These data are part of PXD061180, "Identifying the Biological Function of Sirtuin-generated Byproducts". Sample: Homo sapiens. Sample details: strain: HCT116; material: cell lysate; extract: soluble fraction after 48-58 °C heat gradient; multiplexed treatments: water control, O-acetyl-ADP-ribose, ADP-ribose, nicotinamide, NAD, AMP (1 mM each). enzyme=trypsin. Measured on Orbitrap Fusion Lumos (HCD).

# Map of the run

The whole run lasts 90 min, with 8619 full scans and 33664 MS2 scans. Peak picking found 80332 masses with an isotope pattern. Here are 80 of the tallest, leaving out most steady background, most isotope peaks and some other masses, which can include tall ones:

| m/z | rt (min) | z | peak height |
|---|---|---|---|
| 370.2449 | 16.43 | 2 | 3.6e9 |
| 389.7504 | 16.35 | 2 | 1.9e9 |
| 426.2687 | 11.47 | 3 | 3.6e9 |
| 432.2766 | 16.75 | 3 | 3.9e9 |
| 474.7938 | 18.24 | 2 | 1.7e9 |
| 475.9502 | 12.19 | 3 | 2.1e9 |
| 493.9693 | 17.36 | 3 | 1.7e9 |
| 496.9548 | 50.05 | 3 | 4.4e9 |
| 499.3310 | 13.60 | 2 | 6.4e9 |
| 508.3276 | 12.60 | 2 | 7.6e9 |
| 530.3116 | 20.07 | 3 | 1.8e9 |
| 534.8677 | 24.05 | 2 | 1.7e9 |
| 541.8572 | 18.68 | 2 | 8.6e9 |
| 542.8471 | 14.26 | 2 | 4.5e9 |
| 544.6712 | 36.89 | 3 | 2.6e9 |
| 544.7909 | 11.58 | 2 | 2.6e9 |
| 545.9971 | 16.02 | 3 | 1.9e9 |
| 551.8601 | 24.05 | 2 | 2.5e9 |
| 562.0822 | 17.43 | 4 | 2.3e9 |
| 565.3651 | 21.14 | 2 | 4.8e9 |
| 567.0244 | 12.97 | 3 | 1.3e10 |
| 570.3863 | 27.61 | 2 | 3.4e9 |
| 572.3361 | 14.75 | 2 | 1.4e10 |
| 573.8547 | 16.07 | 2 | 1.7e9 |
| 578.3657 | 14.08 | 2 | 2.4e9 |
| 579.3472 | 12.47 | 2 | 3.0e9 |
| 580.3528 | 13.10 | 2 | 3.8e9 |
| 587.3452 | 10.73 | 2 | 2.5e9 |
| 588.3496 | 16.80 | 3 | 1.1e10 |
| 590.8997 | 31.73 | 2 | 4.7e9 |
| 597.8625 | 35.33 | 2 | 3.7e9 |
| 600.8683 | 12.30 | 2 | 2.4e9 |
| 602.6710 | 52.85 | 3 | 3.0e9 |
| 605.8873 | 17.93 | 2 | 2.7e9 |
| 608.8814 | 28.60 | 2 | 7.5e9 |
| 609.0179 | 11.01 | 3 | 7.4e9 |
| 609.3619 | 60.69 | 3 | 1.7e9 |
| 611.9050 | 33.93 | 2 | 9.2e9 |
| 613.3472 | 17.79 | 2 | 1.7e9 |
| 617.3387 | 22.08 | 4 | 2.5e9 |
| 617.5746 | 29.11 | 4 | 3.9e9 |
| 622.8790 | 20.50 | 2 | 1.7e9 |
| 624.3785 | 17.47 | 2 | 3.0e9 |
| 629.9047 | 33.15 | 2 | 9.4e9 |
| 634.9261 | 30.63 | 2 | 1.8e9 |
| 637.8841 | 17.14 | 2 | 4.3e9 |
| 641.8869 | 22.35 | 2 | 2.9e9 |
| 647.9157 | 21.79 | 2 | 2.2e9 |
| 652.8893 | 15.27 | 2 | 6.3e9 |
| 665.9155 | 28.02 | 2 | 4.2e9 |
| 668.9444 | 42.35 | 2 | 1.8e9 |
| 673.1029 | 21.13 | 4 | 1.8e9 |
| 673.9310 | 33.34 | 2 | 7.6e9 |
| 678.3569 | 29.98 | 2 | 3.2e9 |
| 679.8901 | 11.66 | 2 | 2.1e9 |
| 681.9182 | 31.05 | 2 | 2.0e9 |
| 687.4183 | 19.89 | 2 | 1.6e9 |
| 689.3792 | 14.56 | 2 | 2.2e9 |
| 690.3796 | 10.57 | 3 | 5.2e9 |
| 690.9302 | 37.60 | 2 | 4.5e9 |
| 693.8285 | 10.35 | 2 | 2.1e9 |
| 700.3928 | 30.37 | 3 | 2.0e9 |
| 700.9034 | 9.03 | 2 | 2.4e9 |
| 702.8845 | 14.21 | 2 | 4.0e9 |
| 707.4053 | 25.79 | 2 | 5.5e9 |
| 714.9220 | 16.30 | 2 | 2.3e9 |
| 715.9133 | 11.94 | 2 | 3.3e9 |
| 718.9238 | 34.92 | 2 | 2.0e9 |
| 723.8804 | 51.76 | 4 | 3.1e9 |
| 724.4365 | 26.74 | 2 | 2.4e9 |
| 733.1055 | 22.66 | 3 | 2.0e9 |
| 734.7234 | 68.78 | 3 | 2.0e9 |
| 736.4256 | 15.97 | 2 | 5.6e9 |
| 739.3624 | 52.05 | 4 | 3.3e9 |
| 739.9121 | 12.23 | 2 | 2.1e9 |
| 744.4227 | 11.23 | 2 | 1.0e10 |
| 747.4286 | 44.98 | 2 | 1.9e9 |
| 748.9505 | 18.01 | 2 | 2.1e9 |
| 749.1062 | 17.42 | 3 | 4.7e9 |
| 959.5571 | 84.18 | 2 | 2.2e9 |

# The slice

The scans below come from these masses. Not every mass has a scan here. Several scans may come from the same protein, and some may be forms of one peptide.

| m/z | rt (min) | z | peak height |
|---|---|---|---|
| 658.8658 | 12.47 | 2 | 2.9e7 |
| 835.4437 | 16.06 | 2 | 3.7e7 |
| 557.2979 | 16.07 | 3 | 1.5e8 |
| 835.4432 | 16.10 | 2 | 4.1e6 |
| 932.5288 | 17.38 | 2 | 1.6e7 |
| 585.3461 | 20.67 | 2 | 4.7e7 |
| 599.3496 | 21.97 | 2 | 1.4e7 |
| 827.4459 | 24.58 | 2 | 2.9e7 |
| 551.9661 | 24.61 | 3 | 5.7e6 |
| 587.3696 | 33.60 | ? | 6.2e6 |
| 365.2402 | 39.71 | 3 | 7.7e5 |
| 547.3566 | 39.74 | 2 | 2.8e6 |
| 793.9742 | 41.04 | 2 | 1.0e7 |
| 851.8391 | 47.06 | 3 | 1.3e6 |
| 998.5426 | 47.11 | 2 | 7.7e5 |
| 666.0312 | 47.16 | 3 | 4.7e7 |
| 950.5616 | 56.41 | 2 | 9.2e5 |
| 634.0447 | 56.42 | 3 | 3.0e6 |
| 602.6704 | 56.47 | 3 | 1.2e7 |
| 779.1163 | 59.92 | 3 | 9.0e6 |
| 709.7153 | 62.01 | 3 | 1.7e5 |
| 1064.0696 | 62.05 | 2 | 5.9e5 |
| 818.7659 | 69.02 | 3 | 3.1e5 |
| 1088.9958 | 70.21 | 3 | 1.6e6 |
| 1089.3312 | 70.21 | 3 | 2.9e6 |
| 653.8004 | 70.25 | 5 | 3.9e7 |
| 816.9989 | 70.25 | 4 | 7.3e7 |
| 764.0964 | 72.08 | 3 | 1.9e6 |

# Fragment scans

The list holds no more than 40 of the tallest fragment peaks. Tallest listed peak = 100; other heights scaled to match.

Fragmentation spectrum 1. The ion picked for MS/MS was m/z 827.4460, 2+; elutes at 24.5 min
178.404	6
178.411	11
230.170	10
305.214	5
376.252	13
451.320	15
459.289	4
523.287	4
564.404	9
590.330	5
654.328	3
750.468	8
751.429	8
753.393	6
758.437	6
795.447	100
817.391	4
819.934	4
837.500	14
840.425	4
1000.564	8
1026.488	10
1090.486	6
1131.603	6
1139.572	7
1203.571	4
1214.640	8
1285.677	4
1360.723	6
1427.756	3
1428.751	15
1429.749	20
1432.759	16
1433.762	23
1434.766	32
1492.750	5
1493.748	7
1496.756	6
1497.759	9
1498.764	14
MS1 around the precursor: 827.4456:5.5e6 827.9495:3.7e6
Peaks accounted for:
ion	m/z
y1 +K[TMTpro]	451.320
y2 +L	564.404
y4 +GE	750.468
y5 +S	837.500
y6 +Y	1000.564
y7 +M	1131.603
b1 +[TMTpro]-A	376.252
b2 +M[Oxidation]	523.287
b3 +M	654.328
b4 +Y	817.391
b7 +SGE	1090.486
b8 +L	1203.571
y8-CH4SO	1214.640
b2-CH4SO	459.289
b3-CH4SO	590.330
b4-CH4SO	753.393
b5-CH4SO	840.425
b7-CH4SO	1026.488
b8-CH4SO	1139.572
precursor-CH4SO²⁺	795.447
intact tag	305.214
Candidate: [TMTpro]-AM[Oxidation]MYSGELK[TMTpro]
Assignment confidence: 0.98
Next best: n/a
Source protein: Inosine-5'-monophosphate dehydrogenase 2 (IMPDH2, P12268)

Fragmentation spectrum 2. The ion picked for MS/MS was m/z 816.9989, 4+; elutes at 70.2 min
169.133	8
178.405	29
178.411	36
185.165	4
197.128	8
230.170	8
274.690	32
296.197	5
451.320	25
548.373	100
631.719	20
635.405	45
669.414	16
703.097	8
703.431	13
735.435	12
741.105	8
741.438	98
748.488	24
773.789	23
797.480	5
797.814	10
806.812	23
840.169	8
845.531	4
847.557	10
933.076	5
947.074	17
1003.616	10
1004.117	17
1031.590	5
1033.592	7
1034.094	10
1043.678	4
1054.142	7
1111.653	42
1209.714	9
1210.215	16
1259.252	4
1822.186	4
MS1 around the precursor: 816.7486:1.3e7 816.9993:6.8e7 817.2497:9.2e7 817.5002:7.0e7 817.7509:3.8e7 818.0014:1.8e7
Peaks accounted for:
ion	m/z
y1 +K[TMTpro]	451.320
y2 +P	548.373
y2²⁺	274.690
y3 +S	635.405
y4 +L	748.488
y5 +V	847.557
y7 +PV	1043.678
b8²⁺	947.074
b8³⁺	631.719
b9²⁺ +I	1003.616
b9³⁺	669.414
b10²⁺ +T	1054.142
b10³⁺	703.097
b11²⁺ +D	1111.653
b11³⁺	741.438
b12³⁺ +P	773.789
b13²⁺ +V	1209.714
b13³⁺	806.812
b14²⁺ +V	1259.252
int. PV-CO	169.133
int. PV	197.128
int. PVV	296.197
b10³⁺ M+1	703.431
b9²⁺ M+1	1004.117
b13²⁺ M+1	1210.215
Candidate: [TMTpro]-VK[TMTpro]K[TMTpro]YEQGFITDPVVLSPK[TMTpro]
Assignment confidence: 0.99
Next best: n/a
Source protein: Inosine-5'-monophosphate dehydrogenase 2 (IMPDH2, P12268)

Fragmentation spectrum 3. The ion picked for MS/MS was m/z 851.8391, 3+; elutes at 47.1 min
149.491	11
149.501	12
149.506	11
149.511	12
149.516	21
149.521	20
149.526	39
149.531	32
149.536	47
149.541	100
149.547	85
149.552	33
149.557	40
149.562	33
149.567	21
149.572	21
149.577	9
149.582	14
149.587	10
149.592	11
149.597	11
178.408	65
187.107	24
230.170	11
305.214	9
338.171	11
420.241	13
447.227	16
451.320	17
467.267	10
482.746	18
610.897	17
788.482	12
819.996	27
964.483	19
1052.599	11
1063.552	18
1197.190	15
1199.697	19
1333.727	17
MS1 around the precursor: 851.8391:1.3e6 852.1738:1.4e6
Peaks accounted for:
ion	m/z
y1 +K[TMTpro]	451.320
y9	1333.727
b1 +[TMTpro]-D	420.241
b5	788.482
b6²⁺ +K[TMTpro]	610.897
y5-NH3²⁺	467.267
intact tag	305.214
Candidate: [TMTpro]-DVLGVK[TMTpro]PNATQEELK[TMTpro]
Assignment confidence: 0.55
Next best: n/a
Source protein: DnaJ homolog subfamily A member 1 (DNAJA1, P31689), if the peptide is right

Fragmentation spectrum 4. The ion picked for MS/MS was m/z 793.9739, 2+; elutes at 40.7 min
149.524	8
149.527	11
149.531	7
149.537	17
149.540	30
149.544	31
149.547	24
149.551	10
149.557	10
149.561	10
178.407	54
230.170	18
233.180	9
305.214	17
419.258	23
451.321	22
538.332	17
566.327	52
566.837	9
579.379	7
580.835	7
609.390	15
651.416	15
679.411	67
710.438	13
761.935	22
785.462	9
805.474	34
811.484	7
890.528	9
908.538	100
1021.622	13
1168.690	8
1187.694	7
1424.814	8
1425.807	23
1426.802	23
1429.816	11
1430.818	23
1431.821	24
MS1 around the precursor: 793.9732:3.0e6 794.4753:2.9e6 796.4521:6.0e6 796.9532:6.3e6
Peaks accounted for:
ion	m/z
y1 +K[TMTpro]	451.321
y3 +GT	609.390
y4 +T	710.438
y5 +T	811.484
y6 +P	908.538
y7 +L	1021.622
y8 +F	1168.690
b1 +[TMTpro]-N	419.258
b2 +F	566.327
b3 +L	679.411
y6-H2O	890.528
a2	538.332
a3	651.416
precursor-NH3²⁺	785.462
intact tag	305.214
Candidate: [TMTpro]-NFLPTTGTK[TMTpro]
Assignment confidence: 0.99
Next best: n/a
Source protein: 26S proteasome non-ATPase regulatory subunit 8 (PSMD8, P48556)

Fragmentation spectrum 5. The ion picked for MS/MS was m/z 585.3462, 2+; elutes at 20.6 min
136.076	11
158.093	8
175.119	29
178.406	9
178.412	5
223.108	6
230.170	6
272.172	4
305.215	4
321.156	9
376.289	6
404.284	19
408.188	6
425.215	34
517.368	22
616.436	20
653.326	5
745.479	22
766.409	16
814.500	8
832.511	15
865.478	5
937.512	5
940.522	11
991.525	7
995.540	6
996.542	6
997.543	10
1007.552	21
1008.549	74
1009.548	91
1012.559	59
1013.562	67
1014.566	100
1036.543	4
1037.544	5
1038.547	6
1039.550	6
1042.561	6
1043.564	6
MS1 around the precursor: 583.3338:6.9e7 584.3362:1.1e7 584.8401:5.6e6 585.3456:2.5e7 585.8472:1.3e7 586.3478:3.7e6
Peaks accounted for:
ion	m/z
y1 +R	175.119
y3 +SY	425.215
y5 +VE	653.326
y6 +L	766.409
b1 +[TMTpro]-V	404.284
b2 +L	517.368
b3 +V	616.436
b4 +E	745.479
b5 +S	832.511
y1-NH3	158.093
y2-NH3	321.156
y3-NH3	408.188
b5-H2O	814.500
a1	376.289
imm. Y	136.076
intact tag	305.215
Candidate: [TMTpro]-VLVESYR
Assignment confidence: 0.99
Next best: n/a
Source protein: Nucleoredoxin (NXN, Q6DKJ4)

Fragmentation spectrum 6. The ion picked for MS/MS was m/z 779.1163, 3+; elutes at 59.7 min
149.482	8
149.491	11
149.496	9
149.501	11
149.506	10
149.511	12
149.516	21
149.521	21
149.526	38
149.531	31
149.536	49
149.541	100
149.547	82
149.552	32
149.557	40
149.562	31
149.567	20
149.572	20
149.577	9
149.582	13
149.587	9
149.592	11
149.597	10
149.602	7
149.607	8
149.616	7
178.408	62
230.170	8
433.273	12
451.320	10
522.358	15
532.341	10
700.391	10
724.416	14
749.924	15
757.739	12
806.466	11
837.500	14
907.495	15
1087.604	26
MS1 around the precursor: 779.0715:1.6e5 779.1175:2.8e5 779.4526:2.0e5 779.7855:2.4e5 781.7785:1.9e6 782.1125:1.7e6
Peaks accounted for:
ion	m/z
y1 +K[TMTpro]	451.320
y2 +A	522.358
y4 +SD	724.416
y5 +L	837.500
b9²⁺	700.391
b10²⁺ +V	749.924
b11²⁺ +L	806.466
b13²⁺ +SD	907.495
Candidate: FK[TMTpro]QISQAYEVLSDAK[TMTpro]
Assignment confidence: 0.30
Next best: n/a
Source protein: DnaJ homolog subfamily A member 1 (DNAJA1, P31689), if the peptide is right

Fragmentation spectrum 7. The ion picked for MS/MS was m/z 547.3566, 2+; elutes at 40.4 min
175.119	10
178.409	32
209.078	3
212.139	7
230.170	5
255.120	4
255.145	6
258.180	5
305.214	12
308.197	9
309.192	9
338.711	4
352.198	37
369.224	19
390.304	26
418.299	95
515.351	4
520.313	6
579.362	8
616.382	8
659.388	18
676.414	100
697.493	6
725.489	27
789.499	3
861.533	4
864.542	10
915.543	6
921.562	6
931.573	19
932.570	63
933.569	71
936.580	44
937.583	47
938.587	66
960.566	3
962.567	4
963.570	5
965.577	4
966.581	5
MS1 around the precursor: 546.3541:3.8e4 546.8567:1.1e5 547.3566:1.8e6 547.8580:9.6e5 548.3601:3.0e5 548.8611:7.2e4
Peaks accounted for:
ion	m/z
y1 +R	175.119
y3 +PP	369.224
y5 +PL	579.362
y6 +P	676.414
y6²⁺	338.711
b1 +[TMTpro]-L	418.299
b2 +P	515.351
b4 +PL	725.489
y2-NH3	255.145
y3-NH3	352.198
y6-NH3	659.388
a1	390.304
a4	697.493
int. PPL	308.197
intact tag	305.214
Candidate: [TMTpro]-LPPLPPR
Assignment confidence: 0.85
Next best: n/a
Source protein: Protein CREG1 (CREG1, O75629) (or a close relative)

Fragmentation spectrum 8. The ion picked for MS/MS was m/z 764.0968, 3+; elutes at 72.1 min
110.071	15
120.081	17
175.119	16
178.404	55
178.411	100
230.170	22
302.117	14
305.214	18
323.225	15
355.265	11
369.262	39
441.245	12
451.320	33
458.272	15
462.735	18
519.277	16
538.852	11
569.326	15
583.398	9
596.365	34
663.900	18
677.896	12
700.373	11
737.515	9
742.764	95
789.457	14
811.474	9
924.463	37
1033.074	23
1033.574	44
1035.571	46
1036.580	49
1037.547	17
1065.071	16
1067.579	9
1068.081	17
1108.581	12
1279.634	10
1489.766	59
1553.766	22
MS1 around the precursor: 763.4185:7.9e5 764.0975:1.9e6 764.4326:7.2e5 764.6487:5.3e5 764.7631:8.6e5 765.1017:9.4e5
Peaks accounted for:
ion	m/z
y1 +R	175.119
y4 +PSV	458.272
y7 +ALF	789.457
y13	1553.766
b1 +[TMTpro]-K[TMTpro]	737.515
b1²⁺	369.262
b4²⁺ +PLE	538.852
b5²⁺ +D	596.365
b6²⁺ +Y	677.896
y4-NH3	441.245
y11-CH4SO	1279.634
y13-CH4SO	1489.766
precursor-CH4SO³⁺	742.764
imm. F	120.081
intact tag	305.214
Candidate: [TMTpro]-K[TMTpro]PLEDYM[Oxidation]ALFPSVR
Assignment confidence: 0.99
Next best: n/a
Source protein: Polypeptide N-acetylgalactosaminyltransferase 10 (GALNT10, Q86SR1)

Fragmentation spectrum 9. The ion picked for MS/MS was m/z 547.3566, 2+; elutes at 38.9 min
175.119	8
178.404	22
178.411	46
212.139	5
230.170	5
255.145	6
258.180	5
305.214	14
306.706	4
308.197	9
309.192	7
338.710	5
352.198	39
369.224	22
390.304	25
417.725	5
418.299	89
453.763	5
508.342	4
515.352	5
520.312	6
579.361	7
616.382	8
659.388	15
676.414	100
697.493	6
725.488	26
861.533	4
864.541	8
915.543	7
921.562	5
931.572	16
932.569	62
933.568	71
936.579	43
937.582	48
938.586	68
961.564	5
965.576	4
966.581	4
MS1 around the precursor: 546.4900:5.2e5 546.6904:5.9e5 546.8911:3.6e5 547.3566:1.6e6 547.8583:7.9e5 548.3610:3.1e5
Same precursor as scan 7, but 2 min earlier. The peaks in common include that scan's b1, b2, b4, y1, y3, y5, y6 and y6²⁺.
Peaks accounted for:
ion	m/z
y1 +R	175.119
y3 +PP	369.224
y5 +PL	579.361
y6 +P	676.414
y6²⁺	338.710
b1 +[TMTpro]-L	418.299
b2 +P	515.352
b4 +PL	725.488
y2-NH3	255.145
y3-NH3	352.198
y6-NH3	659.388
a1	390.304
a4	697.493
int. PPL	308.197
intact tag	305.214
Candidate: [TMTpro]-LPPLPPR
Assignment confidence: 0.85
Next best: n/a
Source protein: Protein CREG1 (CREG1, O75629) (or a close relative)

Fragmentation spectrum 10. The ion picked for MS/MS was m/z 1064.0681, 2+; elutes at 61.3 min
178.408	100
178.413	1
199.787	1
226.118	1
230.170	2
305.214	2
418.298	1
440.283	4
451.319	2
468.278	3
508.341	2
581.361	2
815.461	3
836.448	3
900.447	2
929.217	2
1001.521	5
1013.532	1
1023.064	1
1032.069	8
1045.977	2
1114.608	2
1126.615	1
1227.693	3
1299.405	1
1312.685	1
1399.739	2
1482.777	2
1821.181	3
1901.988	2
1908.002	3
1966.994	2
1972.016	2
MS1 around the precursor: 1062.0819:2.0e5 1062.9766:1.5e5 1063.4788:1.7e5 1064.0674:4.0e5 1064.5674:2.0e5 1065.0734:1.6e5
Peaks accounted for:
ion	m/z
y1 +K[TMTpro]	451.319
y2 +G	508.341
y5 +GSY	815.461
y7 +GE	1001.521
y8 +L	1114.608
y9 +L	1227.693
y11 +GD	1399.739
b1 +[TMTpro]-Y	468.278
b2 +L	581.361
b5 +M[Oxidation]GD	900.447
b6 +L	1013.532
b7 +L	1126.615
b9 +GE	1312.685
y12-CH4SO	1482.777
b5-CH4SO	836.448
a1	440.283
precursor-CH4SO²⁺	1032.069
intact tag	305.214
Candidate: [TMTpro]-YLM[Oxidation]GDLLGEGSYGK[TMTpro]
Assignment confidence: 0.99
Next best: n/a
Source protein: Serine/threonine-protein kinase STK11 (STK11, Q15831)

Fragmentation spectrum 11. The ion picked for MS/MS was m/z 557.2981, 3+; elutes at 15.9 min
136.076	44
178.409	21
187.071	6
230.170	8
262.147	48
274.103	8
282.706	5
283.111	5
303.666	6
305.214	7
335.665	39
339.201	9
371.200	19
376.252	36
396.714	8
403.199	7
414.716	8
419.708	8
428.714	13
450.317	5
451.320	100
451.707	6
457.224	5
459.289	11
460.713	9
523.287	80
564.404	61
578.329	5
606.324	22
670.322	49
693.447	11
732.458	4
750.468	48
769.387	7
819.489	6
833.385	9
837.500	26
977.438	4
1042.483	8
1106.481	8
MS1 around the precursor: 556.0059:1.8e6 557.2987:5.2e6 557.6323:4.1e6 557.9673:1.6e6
Relative to scan 1, this peptide measures about 16.00 Da heavier. Shared peaks include that scan's b1, b2, y1, y2, y4 and y5. Shifted by that mass: scan 1's b3 to 670.322, b4 to 833.385, b7 to 1106.481.
Peaks accounted for:
ion	m/z
y1 +K[TMTpro]	451.320
y2 +L	564.404
y2²⁺	282.706
y3 +E	693.447
y4 +G	750.468
y5 +S	837.500
b1 +[TMTpro]-A	376.252
b2 +M[Oxidation]	523.287
b3 +M[Oxidation]	670.322
b4 +Y	833.385
b6 +SG	977.438
b7 +E	1106.481
y4-H2O	732.458
y5-H2O	819.489
b2-CH4SO	459.289
b3-CH4SO	606.324
b4-CH4SO	769.387
b7-CH4SO	1042.483
int. GE	187.071
int. SGE	274.103
imm. Y	136.076
intact tag	305.214
Candidate: [TMTpro]-AM[Oxidation]M[Oxidation]YSGELK[TMTpro]
Assignment confidence: 0.99
Next best: n/a
Source protein: Inosine-5'-monophosphate dehydrogenase 2 (IMPDH2, P12268)

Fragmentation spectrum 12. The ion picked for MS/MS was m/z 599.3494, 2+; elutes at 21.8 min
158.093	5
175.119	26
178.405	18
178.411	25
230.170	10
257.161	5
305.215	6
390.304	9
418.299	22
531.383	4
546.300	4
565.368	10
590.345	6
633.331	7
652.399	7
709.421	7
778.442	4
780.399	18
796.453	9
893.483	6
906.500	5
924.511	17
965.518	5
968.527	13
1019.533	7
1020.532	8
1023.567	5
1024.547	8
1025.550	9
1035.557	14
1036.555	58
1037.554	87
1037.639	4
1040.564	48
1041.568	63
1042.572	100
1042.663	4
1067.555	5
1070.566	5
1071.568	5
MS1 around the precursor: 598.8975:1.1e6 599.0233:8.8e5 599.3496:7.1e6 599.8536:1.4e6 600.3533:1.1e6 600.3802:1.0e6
Peaks accounted for:
ion	m/z
y1 +R	175.119
y5	546.300
y6 +S	633.331
y7 +F	780.399
b1 +[TMTpro]-L	418.299
b2 +F	565.368
b3 +S	652.399
b4 +G	709.421
b5 +S	796.453
b6 +Q	924.511
y1-NH3	158.093
y2-NH3	257.161
b5-H2O	778.442
b6-H2O	906.500
a1	390.304
precursor-H2O²⁺	590.345
intact tag	305.215
Candidate: [TMTpro]-LFSGSQVR
Assignment confidence: 0.99
Next best: n/a
Source protein: Glutamyl-tRNA(Gln) amidotransferase subunit B, mitochondrial (GATB, O75879)

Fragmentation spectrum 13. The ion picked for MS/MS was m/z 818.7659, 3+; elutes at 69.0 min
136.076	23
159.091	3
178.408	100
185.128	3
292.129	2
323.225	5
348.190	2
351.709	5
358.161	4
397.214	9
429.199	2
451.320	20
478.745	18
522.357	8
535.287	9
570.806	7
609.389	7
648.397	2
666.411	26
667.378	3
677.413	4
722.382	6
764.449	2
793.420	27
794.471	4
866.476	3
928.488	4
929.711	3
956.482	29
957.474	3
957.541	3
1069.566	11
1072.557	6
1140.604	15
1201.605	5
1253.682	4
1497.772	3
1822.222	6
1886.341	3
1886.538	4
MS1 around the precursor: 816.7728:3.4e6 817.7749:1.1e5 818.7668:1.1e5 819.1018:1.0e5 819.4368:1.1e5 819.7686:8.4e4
Peaks accounted for:
ion	m/z
y1 +K[TMTpro]	451.320
y2 +A	522.357
y3 +S	609.389
y4 +G	666.411
y5 +Q	794.471
y6 +Y	957.541
y7 +D	1072.557
y8 +E	1201.605
b4	722.382
b5 +A	793.420
b6 +Y	956.482
b7 +L	1069.566
b8 +A	1140.604
b9 +L	1253.682
y4-H2O	648.397
a6	928.488
int. LA	185.128
int. YQ	292.129
int. AYL	348.190
int. LED	358.161
int. ALED	429.199
imm. Y	136.076
Candidate: [TMTpro]-SLGC[Carbamidomethyl]AYLALEDYQGSAK[TMTpro]
Assignment confidence: 0.99
Next best: n/a
Source protein: Tetratricopeptide repeat protein 27 (TTC27, Q6P3X3)

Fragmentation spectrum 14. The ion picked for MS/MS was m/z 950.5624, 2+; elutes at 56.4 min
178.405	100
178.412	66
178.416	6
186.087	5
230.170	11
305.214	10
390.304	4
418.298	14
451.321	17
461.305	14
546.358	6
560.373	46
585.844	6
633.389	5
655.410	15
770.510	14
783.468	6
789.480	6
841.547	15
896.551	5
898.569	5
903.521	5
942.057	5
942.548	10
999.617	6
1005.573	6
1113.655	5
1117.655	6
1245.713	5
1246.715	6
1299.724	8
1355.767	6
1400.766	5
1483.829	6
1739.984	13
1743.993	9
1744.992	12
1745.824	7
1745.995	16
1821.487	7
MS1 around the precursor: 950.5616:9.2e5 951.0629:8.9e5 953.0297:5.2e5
Peaks accounted for:
ion	m/z
y1 +K[TMTpro]	451.321
y3 +GF	655.410
y4 +Q	783.468
y5 +L	896.551
b1 +[TMTpro]-L	418.298
b2 +Q	546.358
b3 +S	633.389
b5 +GV	789.480
b6 +N	903.521
b8 +TL	1117.655
b9 +Q	1245.713
a1	390.304
intact tag	305.214
b9 M+1	1246.715
Candidate: [TMTpro]-LQSGVNTLQGFK[TMTpro]
Assignment confidence: 0.99
Next best: n/a
Source protein: Bromodomain-containing protein 7 (BRD7, Q9NPI1)

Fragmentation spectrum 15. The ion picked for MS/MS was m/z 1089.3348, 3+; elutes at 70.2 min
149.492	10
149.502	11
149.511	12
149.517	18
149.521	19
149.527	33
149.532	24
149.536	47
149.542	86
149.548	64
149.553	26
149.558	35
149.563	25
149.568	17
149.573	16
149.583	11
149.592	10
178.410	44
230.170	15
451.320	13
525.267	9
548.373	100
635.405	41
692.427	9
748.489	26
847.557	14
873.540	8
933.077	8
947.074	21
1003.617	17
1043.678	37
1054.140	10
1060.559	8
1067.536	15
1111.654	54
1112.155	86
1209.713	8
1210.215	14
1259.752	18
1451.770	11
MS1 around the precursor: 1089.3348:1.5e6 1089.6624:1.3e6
Peaks accounted for:
ion	m/z
y1 +K[TMTpro]	451.320
y2 +P	548.373
y3 +S	635.405
y4 +L	748.489
y5 +V	847.557
y7 +PV	1043.678
y9 +TD	1259.752
b7²⁺	873.540
b8²⁺ +F	947.074
b9²⁺ +I	1003.617
b10²⁺ +T	1054.140
b11²⁺ +D	1111.654
b13²⁺ +PV	1209.713
b11²⁺ M+1	1112.155
b13²⁺ M+1	1210.215
Candidate: [TMTpro]-VK[TMTpro]K[TMTpro]YEQGFITDPVVLSPK[TMTpro] isolated at M+1
Assignment confidence: 0.99
Next best: n/a
Source protein: Inosine-5'-monophosphate dehydrogenase 2 (IMPDH2, P12268)

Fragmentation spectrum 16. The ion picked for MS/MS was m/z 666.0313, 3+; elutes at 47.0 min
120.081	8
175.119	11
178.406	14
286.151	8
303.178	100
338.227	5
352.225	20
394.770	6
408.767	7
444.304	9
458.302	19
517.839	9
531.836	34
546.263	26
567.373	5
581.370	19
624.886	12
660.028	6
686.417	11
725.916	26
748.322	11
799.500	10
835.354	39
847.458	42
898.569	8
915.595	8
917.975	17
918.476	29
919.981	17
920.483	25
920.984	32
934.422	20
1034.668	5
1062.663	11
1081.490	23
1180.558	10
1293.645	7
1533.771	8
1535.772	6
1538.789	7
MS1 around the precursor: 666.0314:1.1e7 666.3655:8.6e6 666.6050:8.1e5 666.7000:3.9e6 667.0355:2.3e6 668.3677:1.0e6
Peaks accounted for:
ion	m/z
y1 +R	175.119
y2 +Q	303.178
y4 +QD	546.263
y6 +SD	748.322
y7 +S	835.354
y8 +V	934.422
y9 +F	1081.490
y10 +V	1180.558
y11 +I	1293.645
y13 +LE	1535.772
b3²⁺ +[TMTpro]-RLE	352.225
b4²⁺ +I	408.767
b5 +V	915.595
b5²⁺	458.302
b6 +F	1062.663
b6²⁺	531.836
b7²⁺ +V	581.370
b8²⁺ +S	624.886
b10²⁺ +SD	725.916
b12²⁺ +QD	847.458
y2-NH3	286.151
b3-NH3	686.417
b4-NH3	799.500
b5-NH3	898.569
a6	1034.668
precursor-H2O³⁺	660.028
imm. F	120.081
Candidate: [TMTpro]-RLEIVFVSSDQDQR
Assignment confidence: 0.99
Next best: n/a
Source protein: Nucleoredoxin (NXN, Q6DKJ4)

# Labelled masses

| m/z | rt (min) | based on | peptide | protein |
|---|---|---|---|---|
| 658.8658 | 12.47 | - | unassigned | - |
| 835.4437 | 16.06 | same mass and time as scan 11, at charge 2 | [TMTpro]-AM[Oxidation]M[Oxidation]YSGELK[TMTpro] | IMPDH2 |
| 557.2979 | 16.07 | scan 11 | [TMTpro]-AM[Oxidation]M[Oxidation]YSGELK[TMTpro] | IMPDH2 |
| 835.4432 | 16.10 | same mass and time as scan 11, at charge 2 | [TMTpro]-AM[Oxidation]M[Oxidation]YSGELK[TMTpro] | IMPDH2 |
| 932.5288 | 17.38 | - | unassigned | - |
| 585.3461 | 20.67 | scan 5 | [TMTpro]-VLVESYR | NXN |
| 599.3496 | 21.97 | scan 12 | [TMTpro]-LFSGSQVR | GATB |
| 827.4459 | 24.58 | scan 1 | [TMTpro]-AM[Oxidation]MYSGELK[TMTpro] | IMPDH2 |
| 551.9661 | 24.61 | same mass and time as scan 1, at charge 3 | [TMTpro]-AM[Oxidation]MYSGELK[TMTpro] | IMPDH2 |
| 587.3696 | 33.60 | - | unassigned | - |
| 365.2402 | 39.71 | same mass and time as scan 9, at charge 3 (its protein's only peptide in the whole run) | [TMTpro]-LPPLPPR | CREG1 (or a close relative) (rests on one peptide) |
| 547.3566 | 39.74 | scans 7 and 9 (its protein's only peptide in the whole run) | [TMTpro]-LPPLPPR | CREG1 (or a close relative) (rests on one peptide) |
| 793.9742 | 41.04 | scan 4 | [TMTpro]-NFLPTTGTK[TMTpro] | PSMD8 |
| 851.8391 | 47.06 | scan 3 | [TMTpro]-DVLGVK[TMTpro]PNATQEELK[TMTpro] (uncertain) | DNAJA1, if the peptide is right |
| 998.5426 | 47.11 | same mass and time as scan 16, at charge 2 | [TMTpro]-RLEIVFVSSDQDQR | NXN |
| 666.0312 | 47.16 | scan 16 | [TMTpro]-RLEIVFVSSDQDQR | NXN |
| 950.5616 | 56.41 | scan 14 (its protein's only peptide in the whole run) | [TMTpro]-LQSGVNTLQGFK[TMTpro] | BRD7 (rests on one peptide) |
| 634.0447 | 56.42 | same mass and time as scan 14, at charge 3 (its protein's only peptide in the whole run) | [TMTpro]-LQSGVNTLQGFK[TMTpro] | BRD7 (rests on one peptide) |
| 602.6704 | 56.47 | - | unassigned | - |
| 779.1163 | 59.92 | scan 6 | FK[TMTpro]QISQAYEVLSDAK[TMTpro] (only a guess) | DNAJA1, if the peptide is right |
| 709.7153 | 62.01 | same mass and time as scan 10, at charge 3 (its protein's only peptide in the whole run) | [TMTpro]-YLM[Oxidation]GDLLGEGSYGK[TMTpro] | STK11 (rests on one peptide) |
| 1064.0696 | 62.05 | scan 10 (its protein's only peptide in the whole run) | [TMTpro]-YLM[Oxidation]GDLLGEGSYGK[TMTpro] | STK11 (rests on one peptide) |
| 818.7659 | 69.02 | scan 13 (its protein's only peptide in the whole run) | [TMTpro]-SLGC[Carbamidomethyl]AYLALEDYQGSAK[TMTpro] | TTC27 (rests on one peptide) |
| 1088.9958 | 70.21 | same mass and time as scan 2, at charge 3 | [TMTpro]-VK[TMTpro]K[TMTpro]YEQGFITDPVVLSPK[TMTpro] | IMPDH2 |
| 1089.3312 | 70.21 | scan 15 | [TMTpro]-VK[TMTpro]K[TMTpro]YEQGFITDPVVLSPK[TMTpro] isolated at M+1 | IMPDH2 |
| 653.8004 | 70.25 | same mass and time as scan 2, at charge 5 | [TMTpro]-VK[TMTpro]K[TMTpro]YEQGFITDPVVLSPK[TMTpro] | IMPDH2 |
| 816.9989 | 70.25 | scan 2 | [TMTpro]-VK[TMTpro]K[TMTpro]YEQGFITDPVVLSPK[TMTpro] | IMPDH2 |
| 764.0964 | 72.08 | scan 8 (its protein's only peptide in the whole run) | [TMTpro]-K[TMTpro]PLEDYM[Oxidation]ALFPSVR | GALNT10 (rests on one peptide) |

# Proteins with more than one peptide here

- Scans 1, 2, 11 and 15: 2 peptides of Inosine-5'-monophosphate dehydrogenase 2 (IMPDH2, P12268). These scans cover residues 107-124 and 481-489 of its 514 residues.
- Scans 5 and 16: 2 peptides of Nucleoredoxin (NXN, Q6DKJ4). These scans cover residues 85-98 and 214-220 of its 435 residues.